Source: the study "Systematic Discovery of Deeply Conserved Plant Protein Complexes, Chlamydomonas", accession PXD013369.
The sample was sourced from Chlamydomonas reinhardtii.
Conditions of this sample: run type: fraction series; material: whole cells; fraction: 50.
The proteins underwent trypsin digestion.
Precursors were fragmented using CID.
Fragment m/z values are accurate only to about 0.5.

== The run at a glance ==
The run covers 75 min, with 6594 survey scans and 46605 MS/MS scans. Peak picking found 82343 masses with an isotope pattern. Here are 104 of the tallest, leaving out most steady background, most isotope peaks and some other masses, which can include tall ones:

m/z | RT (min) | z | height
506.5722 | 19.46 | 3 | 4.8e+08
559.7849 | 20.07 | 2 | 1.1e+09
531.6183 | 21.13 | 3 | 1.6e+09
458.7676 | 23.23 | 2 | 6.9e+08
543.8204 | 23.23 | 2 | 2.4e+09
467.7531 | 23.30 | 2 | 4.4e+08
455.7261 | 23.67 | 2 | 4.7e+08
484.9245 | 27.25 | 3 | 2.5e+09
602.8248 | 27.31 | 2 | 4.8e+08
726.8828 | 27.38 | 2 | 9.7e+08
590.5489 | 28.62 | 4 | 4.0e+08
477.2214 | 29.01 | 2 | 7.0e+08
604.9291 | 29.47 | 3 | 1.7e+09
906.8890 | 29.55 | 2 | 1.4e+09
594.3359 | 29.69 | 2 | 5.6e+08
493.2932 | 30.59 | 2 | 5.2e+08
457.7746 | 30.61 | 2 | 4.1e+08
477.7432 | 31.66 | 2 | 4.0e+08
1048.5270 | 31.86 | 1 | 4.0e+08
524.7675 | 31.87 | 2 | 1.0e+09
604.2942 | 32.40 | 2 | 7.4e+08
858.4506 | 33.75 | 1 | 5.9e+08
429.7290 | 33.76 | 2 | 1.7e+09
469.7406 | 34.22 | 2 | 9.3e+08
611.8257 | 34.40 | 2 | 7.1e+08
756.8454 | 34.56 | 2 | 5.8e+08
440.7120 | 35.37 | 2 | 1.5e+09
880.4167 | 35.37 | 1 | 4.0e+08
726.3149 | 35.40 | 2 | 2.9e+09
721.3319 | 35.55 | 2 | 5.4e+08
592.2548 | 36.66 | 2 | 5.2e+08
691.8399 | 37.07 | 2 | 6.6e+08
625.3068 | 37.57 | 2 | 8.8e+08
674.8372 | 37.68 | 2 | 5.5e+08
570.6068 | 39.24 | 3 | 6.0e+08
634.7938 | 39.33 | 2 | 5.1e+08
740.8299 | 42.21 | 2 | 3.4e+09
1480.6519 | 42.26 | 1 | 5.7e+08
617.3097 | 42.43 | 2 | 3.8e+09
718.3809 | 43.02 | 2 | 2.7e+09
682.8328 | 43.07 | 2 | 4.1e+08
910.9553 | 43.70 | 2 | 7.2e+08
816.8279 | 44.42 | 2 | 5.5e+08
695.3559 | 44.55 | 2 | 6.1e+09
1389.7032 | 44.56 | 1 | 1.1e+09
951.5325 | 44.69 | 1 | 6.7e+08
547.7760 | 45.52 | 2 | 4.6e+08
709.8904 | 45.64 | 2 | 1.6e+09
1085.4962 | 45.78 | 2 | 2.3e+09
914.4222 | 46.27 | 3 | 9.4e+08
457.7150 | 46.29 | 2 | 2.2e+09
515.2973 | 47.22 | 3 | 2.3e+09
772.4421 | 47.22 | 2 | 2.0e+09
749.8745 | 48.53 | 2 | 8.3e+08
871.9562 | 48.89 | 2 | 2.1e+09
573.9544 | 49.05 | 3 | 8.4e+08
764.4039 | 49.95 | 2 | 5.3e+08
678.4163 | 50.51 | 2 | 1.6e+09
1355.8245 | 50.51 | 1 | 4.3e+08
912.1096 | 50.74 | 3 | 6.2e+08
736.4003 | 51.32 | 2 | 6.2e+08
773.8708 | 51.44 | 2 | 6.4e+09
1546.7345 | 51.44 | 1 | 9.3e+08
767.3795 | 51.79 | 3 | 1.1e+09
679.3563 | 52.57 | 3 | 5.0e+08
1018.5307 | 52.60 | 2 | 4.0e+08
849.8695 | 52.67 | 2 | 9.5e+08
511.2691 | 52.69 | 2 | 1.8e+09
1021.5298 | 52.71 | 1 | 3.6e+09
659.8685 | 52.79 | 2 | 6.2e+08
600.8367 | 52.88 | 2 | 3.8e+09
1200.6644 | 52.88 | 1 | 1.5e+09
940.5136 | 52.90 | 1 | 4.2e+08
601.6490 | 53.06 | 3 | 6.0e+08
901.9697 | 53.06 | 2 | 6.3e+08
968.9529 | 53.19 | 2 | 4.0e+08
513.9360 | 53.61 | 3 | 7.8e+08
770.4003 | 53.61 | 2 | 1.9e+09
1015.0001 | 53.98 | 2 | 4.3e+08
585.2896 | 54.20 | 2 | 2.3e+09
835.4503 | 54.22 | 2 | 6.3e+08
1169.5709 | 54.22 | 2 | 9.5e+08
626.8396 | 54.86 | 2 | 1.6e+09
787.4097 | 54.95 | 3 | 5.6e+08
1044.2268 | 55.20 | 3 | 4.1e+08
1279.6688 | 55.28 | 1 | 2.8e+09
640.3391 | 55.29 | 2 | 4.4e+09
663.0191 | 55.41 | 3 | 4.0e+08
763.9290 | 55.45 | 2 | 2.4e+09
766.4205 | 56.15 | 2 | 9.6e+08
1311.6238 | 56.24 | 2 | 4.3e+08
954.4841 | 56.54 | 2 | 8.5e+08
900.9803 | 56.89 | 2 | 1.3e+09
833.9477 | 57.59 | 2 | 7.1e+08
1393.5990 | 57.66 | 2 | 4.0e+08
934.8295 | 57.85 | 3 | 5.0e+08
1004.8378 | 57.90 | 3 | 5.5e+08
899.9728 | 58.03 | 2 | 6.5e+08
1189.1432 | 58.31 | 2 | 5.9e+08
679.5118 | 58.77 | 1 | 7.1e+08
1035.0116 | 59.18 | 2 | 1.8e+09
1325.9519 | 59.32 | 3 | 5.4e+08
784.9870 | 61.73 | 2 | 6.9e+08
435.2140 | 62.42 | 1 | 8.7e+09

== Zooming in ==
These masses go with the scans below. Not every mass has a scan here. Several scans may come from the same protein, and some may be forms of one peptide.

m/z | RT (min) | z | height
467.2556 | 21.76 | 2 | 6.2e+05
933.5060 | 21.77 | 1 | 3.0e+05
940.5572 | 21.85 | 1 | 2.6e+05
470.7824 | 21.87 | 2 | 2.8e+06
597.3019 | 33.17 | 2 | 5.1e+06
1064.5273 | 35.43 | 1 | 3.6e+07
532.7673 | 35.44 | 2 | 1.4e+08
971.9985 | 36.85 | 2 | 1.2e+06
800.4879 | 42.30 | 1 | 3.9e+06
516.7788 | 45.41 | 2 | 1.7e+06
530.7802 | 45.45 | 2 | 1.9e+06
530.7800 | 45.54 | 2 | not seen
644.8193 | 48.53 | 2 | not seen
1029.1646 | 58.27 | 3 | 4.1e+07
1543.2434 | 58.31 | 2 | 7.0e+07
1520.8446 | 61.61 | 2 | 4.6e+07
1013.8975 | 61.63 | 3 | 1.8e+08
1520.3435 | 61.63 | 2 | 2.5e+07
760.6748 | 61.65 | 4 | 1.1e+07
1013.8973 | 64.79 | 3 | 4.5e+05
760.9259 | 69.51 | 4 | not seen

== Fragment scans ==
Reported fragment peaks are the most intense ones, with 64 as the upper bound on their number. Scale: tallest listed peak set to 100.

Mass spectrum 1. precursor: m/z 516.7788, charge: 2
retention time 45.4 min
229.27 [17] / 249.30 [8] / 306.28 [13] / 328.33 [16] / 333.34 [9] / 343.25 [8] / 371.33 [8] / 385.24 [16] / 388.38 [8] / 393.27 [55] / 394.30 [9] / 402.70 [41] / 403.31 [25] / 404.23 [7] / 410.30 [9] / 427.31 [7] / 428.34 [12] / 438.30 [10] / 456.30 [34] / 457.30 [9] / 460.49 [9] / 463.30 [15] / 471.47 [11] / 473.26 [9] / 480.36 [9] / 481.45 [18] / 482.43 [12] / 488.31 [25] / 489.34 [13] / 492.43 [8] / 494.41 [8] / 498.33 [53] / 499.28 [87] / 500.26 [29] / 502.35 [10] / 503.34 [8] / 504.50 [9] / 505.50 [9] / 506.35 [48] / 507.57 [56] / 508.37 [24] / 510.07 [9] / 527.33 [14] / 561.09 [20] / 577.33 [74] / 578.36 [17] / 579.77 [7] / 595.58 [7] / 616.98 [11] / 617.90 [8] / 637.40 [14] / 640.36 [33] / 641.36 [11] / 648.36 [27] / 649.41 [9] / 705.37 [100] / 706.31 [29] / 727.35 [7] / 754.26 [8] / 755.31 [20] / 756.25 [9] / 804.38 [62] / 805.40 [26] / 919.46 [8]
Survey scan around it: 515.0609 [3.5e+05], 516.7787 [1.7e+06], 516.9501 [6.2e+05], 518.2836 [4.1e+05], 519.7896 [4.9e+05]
Rank 1: LDVGAALSMR
Chance of being right: 99%
Interpreted peaks: y2 306.28, y3 393.27, y4 506.35, y5 577.33, y6 648.36, y7 705.37, y8 804.38, y8^2 402.70, y9 919.46, y9^2 460.49, b2 229.27, b3 328.33, b4 385.24, b5 456.30, b6 527.33, b7 640.36, b8 727.35, y4-H2O 488.31, b5-H2O 438.30, p-H2O^2 507.57, y3 M+1 394.30, b5 M+1 457.30, y5 M+1 578.36, b7 M+1 641.36, y6 M+1 649.41, y7 M+1 706.31, y8 M+1 805.40

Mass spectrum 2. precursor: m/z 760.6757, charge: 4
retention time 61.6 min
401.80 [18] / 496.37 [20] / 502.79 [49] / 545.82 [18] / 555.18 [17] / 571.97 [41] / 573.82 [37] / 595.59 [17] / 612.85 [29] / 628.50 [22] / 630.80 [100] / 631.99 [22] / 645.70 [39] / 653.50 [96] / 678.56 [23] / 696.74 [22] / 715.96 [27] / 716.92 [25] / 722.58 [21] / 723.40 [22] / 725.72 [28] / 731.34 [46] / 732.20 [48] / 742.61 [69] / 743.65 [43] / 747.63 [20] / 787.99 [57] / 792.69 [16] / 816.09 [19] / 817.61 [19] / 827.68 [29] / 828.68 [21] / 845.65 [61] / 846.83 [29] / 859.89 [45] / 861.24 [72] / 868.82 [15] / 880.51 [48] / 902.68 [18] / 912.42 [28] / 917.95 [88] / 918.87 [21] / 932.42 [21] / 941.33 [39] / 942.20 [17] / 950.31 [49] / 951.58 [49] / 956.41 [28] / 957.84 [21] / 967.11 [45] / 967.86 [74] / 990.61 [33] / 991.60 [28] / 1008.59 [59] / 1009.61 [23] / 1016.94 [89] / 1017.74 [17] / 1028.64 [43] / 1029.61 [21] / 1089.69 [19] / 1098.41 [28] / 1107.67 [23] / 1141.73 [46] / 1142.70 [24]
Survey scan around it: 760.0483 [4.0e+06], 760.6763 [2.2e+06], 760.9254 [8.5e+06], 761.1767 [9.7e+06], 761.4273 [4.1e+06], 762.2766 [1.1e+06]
Rank 1: VAFATEKPALIYSSIELVVYNTGATLIR
Chance of being right: 99%
Interpreted peaks: y8 845.65, y9 1008.59, y10 1107.67, y16^2 868.82, y17^2 950.31, b7 747.63, b10 1028.64, b11 1141.73, b13^2 696.74, b16^2 861.24, b17^2 917.95, b18^2 967.11, b19^2 1016.94, b20^2 1098.41, y7 or b14-H2O^2 731.34, y8 M+1 846.83, y9 M+1 1009.61, b10 M+1 1029.61, b11 M+1 1142.70

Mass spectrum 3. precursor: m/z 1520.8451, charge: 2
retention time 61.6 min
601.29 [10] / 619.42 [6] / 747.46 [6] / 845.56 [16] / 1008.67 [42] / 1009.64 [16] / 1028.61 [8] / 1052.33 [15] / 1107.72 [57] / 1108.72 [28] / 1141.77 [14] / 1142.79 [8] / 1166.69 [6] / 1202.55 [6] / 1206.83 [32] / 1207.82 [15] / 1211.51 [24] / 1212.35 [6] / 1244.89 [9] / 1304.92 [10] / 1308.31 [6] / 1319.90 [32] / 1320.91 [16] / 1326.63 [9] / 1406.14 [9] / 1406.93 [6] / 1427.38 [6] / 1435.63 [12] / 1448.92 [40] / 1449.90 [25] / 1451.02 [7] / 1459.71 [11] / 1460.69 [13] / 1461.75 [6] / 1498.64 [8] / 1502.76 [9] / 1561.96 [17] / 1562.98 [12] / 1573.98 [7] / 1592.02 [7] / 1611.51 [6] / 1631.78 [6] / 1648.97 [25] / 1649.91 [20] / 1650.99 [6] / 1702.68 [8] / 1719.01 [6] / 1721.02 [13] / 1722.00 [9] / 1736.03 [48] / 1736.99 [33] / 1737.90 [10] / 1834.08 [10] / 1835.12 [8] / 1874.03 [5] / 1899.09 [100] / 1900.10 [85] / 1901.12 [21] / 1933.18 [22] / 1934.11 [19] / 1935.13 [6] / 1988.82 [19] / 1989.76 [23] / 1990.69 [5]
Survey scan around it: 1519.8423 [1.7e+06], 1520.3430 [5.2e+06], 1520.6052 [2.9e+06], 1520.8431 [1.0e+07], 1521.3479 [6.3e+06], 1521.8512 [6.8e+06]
Rank 1: VAFATEKPALIYSSIELVVYNTGATLIR picked at isotope +1
Chance of being right: 99%
Interpreted peaks: y8 845.56, y9 1008.67, y10 1107.72, y11 1206.83, y12 1319.90, y13 1448.92, y14 1561.96, y15 1648.97, y16 1736.03, y17 1899.09, y22^2 1211.51, y24^2 1326.63, y26^2 1435.63, b6 619.42, b7 747.46, b10 1028.61, b11 1141.77, b12 1304.92, b15 1592.02, b16 1721.02, b17 1834.08, b18 1933.18, y16-NH3 1719.01, b6-H2O 601.29, b15-H2O 1573.98, y9 M+1 1009.64, y10 M+1 1108.72, b11 M+1 1142.79, y11 M+1 1207.82, y12 M+1 1320.91, y13 M+1 1449.90, y14 M+1 1562.98, y15 M+1 1649.91, b16 M+1 1722.00, y16 M+1 1736.99, b17 M+1 1835.12, y17 M+1 1900.10, b18 M+1 1934.11

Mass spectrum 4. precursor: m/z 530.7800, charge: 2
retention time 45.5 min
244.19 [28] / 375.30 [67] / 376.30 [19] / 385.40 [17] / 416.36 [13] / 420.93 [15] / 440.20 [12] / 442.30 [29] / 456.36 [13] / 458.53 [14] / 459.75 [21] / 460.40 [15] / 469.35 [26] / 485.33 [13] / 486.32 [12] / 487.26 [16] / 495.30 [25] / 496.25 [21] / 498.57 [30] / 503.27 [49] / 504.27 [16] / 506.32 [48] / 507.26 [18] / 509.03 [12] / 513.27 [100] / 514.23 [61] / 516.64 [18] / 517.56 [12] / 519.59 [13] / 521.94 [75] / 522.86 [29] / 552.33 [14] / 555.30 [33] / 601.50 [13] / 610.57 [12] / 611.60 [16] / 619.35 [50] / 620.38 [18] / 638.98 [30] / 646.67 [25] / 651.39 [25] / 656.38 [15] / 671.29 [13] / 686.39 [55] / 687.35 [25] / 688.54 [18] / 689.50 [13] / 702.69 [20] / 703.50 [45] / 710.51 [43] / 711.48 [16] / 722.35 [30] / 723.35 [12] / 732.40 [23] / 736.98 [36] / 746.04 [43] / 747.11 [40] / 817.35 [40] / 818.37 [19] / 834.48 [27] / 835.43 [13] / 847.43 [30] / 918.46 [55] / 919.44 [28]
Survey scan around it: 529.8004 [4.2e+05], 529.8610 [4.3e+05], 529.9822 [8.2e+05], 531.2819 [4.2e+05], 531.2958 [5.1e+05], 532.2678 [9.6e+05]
Rank 1: AAADLLMMPK
Chance of being right: 99%
Interpreted peaks: y2 244.19, y3 375.30, y4 506.32, y5 619.35, y6 732.40, y7 847.43, y8 918.46, y8^2 459.75, y9^2 495.30, b5 442.30, b6 555.30, b7 686.39, b8 817.35, p-H2O^2 521.94, y3 M+1 376.30, y4 M+1 507.26, y5 M+1 620.38, b7 M+1 687.35, b8 M+1 818.37, y8 M+1 919.44

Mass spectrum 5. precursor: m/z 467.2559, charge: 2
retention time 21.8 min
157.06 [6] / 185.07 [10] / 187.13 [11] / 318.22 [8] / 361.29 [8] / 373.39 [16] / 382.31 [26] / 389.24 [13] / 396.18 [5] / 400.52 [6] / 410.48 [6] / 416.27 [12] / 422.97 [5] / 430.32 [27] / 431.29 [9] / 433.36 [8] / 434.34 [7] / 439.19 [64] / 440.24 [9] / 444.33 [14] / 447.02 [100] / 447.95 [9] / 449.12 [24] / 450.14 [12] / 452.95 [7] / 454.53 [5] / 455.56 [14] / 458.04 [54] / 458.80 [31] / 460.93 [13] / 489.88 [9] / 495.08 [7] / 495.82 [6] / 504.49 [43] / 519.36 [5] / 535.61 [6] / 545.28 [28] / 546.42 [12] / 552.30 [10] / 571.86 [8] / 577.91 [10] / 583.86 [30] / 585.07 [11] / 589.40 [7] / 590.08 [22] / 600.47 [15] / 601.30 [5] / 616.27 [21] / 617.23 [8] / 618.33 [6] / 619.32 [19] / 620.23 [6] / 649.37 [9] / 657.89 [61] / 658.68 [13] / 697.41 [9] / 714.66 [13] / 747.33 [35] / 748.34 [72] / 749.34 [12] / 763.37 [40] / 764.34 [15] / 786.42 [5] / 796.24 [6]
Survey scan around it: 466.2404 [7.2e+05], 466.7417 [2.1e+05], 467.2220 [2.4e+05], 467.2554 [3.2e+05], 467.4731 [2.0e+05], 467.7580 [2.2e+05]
Rank 1: VAFATEKPA
Chance of being right: 99%
Interpreted peaks: y2 187.13, y4 444.33, y5 545.28, y6 616.27, y7 763.37, y7^2 382.31, b3 318.22, b4 389.24, b6 619.32, b7 747.33, a4 361.29, p-H2O^2 458.04, y5 M+1 546.42, y6 M+1 617.23, b6 M+1 620.23, y7 M+1 764.34

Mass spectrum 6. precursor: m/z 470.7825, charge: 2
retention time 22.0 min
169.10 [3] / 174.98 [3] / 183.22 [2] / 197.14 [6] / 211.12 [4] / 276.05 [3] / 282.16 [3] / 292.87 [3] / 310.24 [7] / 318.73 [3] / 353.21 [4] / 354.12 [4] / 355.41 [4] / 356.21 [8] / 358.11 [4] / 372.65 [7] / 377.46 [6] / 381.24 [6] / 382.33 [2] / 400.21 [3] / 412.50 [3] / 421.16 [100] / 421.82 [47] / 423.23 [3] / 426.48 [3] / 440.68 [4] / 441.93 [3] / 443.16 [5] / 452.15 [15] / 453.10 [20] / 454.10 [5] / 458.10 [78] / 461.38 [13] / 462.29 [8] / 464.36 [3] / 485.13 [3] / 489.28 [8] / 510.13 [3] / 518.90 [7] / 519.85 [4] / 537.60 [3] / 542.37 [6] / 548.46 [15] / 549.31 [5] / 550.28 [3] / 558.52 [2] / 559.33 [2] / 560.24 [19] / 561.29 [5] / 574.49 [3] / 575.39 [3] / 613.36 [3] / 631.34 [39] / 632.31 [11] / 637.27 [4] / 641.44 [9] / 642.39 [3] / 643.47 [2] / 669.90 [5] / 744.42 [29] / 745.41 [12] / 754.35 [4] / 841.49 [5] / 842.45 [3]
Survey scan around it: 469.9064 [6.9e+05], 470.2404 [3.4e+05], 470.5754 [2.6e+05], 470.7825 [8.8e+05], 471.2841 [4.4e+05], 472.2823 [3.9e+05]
Rank 1: VPIAANVTR
Chance of being right: 99%
Interpreted peaks: y4 489.28, y5 560.24, y6 631.34, y7 744.42, y8 841.49, y8^2 421.16, b2 197.14, b3 310.24, b4 381.24, b5 452.15, y5-H2O 542.37, y6-H2O 613.36, a2 169.10, a3 282.16, a4 353.21, b4 M+1 382.33, y5 M+1 561.29, y6 M+1 632.31, y7 M+1 745.41, y8 M+1 842.45

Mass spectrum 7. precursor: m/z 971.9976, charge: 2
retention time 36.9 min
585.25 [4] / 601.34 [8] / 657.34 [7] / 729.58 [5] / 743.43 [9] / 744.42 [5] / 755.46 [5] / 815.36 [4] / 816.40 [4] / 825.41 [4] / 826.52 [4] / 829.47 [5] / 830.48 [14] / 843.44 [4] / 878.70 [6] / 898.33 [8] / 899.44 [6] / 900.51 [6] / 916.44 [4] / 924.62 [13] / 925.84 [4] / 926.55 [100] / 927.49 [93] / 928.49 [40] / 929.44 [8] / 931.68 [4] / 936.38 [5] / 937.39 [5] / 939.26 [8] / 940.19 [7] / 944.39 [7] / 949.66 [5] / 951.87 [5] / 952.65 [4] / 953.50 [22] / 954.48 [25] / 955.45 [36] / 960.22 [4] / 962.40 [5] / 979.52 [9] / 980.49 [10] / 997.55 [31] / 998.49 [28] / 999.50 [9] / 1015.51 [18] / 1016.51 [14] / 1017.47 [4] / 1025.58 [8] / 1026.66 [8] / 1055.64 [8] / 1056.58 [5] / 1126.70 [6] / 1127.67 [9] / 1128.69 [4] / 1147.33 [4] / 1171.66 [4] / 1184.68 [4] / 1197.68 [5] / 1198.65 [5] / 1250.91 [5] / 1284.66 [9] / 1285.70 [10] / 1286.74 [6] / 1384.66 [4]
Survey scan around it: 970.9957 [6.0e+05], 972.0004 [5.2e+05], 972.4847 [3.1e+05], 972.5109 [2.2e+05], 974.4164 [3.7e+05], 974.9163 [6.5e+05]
Rank 1: SPASSGAVSATVPPGGAAMAVR picked at isotope +2
Chance of being right: 90%
Interpreted peaks: y9 829.47, y10 926.55, y11 1025.58, y12 1126.70, y13 1197.68, y14 1284.66, b10 815.36, b11 916.44, b12 1015.51, y6-NH3 601.34, b11-H2O 898.33, b12-H2O 997.55, b11-H2O M+1 899.44, b12 M+1 1016.51, y13 M+1 1198.65

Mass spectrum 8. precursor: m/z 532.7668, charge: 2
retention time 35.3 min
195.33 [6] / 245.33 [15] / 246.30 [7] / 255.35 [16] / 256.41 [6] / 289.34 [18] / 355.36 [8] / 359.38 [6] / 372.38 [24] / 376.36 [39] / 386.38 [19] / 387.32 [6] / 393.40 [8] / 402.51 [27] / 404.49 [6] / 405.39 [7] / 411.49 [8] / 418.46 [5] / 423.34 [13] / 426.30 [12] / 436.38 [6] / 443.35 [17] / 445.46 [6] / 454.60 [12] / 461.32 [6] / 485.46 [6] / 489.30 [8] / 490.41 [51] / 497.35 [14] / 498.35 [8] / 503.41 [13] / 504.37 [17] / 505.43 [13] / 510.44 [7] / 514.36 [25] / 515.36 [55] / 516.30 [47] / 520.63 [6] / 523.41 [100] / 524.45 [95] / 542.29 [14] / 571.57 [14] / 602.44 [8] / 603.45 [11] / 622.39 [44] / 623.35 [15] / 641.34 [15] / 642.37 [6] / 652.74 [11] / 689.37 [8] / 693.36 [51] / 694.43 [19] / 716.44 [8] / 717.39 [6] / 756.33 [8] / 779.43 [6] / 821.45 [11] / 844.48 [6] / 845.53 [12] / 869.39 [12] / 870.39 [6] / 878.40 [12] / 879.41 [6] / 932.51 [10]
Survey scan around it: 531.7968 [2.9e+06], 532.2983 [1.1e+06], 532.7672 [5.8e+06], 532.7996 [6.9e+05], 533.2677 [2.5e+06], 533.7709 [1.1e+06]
Rank 1: WGQAVFSGGR
Chance of being right: 99%
Interpreted peaks: y3 289.34, y4 376.36, y5 523.41, y6 622.39, y7 693.36, y8 821.45, y8^2 411.49, y9 878.40, b3 372.38, b4 443.35, b5 542.29, b6 689.37, y4-NH3 359.38, b3-NH3 355.36, b4-NH3 426.30, y6 M+1 623.35, y7 M+1 694.43, y9 M+1 879.41

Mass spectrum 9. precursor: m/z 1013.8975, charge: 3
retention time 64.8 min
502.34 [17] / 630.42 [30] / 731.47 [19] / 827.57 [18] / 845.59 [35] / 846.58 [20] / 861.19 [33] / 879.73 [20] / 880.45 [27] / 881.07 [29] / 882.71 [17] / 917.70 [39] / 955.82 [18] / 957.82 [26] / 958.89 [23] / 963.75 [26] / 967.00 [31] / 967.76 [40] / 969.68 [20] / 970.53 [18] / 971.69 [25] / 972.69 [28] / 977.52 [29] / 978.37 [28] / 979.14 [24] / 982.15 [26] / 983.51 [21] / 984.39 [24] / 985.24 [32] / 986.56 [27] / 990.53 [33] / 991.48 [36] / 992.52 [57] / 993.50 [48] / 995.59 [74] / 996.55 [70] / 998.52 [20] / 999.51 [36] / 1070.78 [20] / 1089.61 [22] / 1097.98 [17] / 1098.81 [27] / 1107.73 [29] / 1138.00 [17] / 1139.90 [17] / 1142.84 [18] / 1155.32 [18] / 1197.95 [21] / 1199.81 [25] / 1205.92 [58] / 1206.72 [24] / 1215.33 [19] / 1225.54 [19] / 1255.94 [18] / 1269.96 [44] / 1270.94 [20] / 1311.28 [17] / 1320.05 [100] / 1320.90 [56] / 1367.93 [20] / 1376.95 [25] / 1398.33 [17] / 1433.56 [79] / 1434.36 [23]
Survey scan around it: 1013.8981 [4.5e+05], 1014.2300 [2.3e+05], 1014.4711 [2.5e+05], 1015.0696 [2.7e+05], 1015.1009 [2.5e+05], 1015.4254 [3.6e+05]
The same neutral mass as scan 2, at another charge, but 3 min later. Recurring here: that scan's b16^2, b17^2, b18^2, y8 and y10.
Rank 1: VAFATEKPALIYSSIELVVYNTGATLIR
Chance of being right: 90%
Interpreted peaks: y4 502.34, y6 630.42, y7 731.47, y8 845.59, y10 1107.73, y12 1320.05, b16^2 861.19, b17^2 917.70, b18^2 967.00, b21^2 1155.32, b22^2 1205.92, b24^2 1269.96, b26^2 1376.95, b27^2 1433.56, b26-H2O^2 1367.93, y8-H2O or b8-NH3 827.57, y8 M+1 846.58, y12 M+1 1320.90

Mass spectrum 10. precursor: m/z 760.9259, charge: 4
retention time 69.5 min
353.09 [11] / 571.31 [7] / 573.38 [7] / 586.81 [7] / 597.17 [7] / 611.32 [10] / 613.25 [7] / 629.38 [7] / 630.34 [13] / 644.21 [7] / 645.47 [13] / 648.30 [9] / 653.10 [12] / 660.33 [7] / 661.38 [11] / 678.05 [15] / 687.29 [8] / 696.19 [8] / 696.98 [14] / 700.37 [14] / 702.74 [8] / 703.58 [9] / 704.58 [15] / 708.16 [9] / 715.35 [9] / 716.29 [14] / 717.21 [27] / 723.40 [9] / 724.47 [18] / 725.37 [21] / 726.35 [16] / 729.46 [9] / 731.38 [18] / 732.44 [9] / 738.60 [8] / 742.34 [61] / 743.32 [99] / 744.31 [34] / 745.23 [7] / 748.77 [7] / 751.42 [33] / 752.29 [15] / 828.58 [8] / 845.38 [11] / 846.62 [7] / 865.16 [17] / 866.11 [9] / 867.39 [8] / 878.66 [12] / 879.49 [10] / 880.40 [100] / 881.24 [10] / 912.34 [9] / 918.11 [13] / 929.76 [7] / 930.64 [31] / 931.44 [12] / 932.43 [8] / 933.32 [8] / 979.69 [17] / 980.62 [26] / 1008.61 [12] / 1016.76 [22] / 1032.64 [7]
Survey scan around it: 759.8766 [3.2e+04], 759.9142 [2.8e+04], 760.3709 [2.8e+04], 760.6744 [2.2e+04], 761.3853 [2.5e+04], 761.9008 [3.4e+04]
Rank 1: VAFATEKPALIYSSIELVVYNTGATLIR picked at isotope +1
Chance of being right: 90%
Interpreted peaks: y5 573.38, y6 630.34, y7 731.38, y8 845.38, y9 1008.61, y12^2 660.33, b11^2 571.31, b12^2 653.10, b19^2 1016.76, y6-NH3 613.25, y7 M+1 732.44

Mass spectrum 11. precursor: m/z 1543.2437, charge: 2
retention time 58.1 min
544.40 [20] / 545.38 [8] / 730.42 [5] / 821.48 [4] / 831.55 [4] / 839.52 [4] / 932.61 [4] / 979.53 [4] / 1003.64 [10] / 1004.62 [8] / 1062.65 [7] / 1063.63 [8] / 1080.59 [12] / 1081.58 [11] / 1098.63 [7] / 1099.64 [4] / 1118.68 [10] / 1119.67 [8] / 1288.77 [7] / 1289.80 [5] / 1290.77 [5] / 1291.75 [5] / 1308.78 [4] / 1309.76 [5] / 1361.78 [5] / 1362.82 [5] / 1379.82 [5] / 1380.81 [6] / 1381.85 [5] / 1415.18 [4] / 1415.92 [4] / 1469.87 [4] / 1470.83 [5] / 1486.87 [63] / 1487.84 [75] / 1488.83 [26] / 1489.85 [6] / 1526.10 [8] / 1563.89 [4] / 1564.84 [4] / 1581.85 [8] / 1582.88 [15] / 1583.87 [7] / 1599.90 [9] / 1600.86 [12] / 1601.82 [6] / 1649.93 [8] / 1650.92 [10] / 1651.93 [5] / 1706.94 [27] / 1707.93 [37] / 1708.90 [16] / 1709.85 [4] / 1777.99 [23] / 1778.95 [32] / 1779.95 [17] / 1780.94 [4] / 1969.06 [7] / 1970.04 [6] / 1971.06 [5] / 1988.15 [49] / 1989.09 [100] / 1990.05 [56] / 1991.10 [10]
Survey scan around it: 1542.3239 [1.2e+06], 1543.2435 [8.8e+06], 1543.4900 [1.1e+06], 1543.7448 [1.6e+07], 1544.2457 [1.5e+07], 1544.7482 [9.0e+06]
Rank 1: C[Carbamidomethyl]PGFLTYGTTPIAGYPTGIDATTWPNWK
Chance of being right: 99%
Interpreted peaks: y4 544.40, y5 730.42, y6 831.55, y7 932.61, y8 1003.64, y9 1118.68, y11 1288.77, y13 1486.87, y14 1649.93, y15 1706.94, y16 1777.99, y18 1988.15, b7 839.52, b10 1098.63, b12 1308.78, b13 1379.82, b15 1599.90, y13-NH3 1469.87, b7-H2O 821.48, b9-H2O 979.53, b10-H2O 1080.59, b12-H2O 1290.77, b13-H2O 1361.78, b15-H2O 1581.85, b15-NH3 1582.88, y4 M+1 545.38, y8 M+1 1004.62, b10 M+1 1099.64, y9 M+1 1119.67, y11 M+1 1289.80, y13-NH3 M+1 1470.83, b15-NH3 M+1 1583.87, y14 M+1 1650.92

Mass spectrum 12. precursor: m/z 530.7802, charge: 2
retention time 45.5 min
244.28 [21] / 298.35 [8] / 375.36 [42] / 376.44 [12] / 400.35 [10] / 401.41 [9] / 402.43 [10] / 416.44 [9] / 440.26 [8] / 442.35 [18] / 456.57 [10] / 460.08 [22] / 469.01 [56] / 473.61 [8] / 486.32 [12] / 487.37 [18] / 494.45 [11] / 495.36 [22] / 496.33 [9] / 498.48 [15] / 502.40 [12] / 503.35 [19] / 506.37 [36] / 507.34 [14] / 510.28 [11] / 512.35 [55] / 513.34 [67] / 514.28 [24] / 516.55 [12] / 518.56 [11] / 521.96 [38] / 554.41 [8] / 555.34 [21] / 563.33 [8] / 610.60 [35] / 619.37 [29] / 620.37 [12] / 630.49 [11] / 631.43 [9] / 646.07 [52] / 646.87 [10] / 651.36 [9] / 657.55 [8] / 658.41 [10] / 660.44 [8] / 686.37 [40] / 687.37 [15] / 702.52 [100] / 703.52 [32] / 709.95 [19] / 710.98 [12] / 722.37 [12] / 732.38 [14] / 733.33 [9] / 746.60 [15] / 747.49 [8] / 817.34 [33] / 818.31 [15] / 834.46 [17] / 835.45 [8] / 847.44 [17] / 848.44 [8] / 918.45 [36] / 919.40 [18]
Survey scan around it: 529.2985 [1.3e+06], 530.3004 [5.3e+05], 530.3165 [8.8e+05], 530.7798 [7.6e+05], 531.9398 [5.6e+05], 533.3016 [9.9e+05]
The same precursor as scan 4 and at about the same time. The peaks in common include that scan's y2, y3, y4, y5, y6, y7, y8 and y9^2.
Rank 1: AAADLLMMPK
Chance of being right: 99%
Interpreted peaks: y2 244.28, y3 375.36, y4 506.37, y5 619.37, y6 732.38, y7 847.44, y8 918.45, y9^2 495.36, b5 442.35, b6 555.34, b7 686.37, b8 817.34, p-H2O^2 521.96, y3 M+1 376.44, y4 M+1 507.34, y5 M+1 620.37, b7 M+1 687.37, y6 M+1 733.33, b8 M+1 818.31, y7 M+1 848.44, y8 M+1 919.40

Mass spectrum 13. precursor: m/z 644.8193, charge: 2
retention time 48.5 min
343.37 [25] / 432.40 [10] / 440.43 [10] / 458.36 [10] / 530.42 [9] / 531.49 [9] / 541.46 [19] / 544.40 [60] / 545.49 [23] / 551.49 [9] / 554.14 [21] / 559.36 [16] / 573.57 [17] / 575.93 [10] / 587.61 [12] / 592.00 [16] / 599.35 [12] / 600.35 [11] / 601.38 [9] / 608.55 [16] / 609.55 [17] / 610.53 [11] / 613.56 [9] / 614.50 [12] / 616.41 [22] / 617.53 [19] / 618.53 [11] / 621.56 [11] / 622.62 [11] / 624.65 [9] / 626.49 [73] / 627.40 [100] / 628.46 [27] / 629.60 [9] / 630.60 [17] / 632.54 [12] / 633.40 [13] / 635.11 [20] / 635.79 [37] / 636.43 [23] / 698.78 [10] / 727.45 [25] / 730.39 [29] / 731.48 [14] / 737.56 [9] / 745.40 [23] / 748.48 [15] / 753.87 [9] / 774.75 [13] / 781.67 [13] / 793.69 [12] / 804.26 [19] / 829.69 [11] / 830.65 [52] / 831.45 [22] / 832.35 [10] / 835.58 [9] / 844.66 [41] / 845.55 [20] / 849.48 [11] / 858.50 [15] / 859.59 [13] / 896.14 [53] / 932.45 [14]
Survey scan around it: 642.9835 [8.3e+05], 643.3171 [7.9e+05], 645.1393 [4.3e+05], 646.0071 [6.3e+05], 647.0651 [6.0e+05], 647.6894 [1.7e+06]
Compared with scan 11, this peptide measures about 1796.85 Da lighter. Recurring here: scan 11's y4, y5 and y7.
Rank 1: GIDATTWPNWK
Chance of being right: 99%
Interpreted peaks: y4 544.40, y5 730.39, y7 932.45, b5 458.36, b6 559.36, b7 745.40, b7-H2O 727.45, p-H2O^2 635.79, y4 M+1 545.49, y5 M+1 731.48

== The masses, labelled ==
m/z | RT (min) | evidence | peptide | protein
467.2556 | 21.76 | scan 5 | VAFATEKPA | GP1
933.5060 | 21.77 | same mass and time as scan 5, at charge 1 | VAFATEKPA | GP1
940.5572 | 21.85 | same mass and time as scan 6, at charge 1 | VPIAANVTR | GP1
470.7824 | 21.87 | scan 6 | VPIAANVTR | GP1
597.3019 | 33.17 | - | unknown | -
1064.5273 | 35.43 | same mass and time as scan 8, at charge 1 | WGQAVFSGGR | GP1
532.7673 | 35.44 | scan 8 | WGQAVFSGGR | GP1
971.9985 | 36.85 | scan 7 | SPASSGAVSATVPPGGAAMAVR picked at isotope +2 | C2 NT-type domain-containing protein (A0A2K3DAU8)
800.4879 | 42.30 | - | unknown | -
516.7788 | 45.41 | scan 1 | LDVGAALSMR | C2 NT-type domain-containing protein (A0A2K3DAU8)
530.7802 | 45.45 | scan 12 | AAADLLMMPK | C2 NT-type domain-containing protein (A0A2K3DAU8)
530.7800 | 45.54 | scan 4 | AAADLLMMPK | C2 NT-type domain-containing protein (A0A2K3DAU8)
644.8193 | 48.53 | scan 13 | GIDATTWPNWK | GP1
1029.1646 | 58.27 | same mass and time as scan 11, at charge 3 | C[Carbamidomethyl]PGFLTYGTTPIAGYPTGIDATTWPNWK | GP1
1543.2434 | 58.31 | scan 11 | C[Carbamidomethyl]PGFLTYGTTPIAGYPTGIDATTWPNWK | GP1
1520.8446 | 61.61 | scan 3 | VAFATEKPALIYSSIELVVYNTGATLIR picked at isotope +1 | GP1
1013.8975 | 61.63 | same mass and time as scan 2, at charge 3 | VAFATEKPALIYSSIELVVYNTGATLIR | GP1
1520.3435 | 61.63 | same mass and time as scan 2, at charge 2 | VAFATEKPALIYSSIELVVYNTGATLIR | GP1
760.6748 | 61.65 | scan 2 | VAFATEKPALIYSSIELVVYNTGATLIR | GP1
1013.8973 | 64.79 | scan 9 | VAFATEKPALIYSSIELVVYNTGATLIR | GP1
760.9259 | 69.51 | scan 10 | VAFATEKPALIYSSIELVVYNTGATLIR picked at isotope +1 | GP1

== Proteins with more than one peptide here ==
- Scans 1, 4, 7 and 12: 3 peptides of C2 NT-type domain-containing protein (CHLRE_10g446000v5, A0A2K3DAU8). These scans cover residues 810-819, 829-838 and 927-948 of its 977 residues.
- Scans 2, 3, 5, 6, 8, 9, 10, 11 and 13: 6 peptides of Vegetative cell wall protein gp1 (GP1, Q9FPQ6). These scans cover residues 439-448, 460-496 and 501-528 of its 555 residues.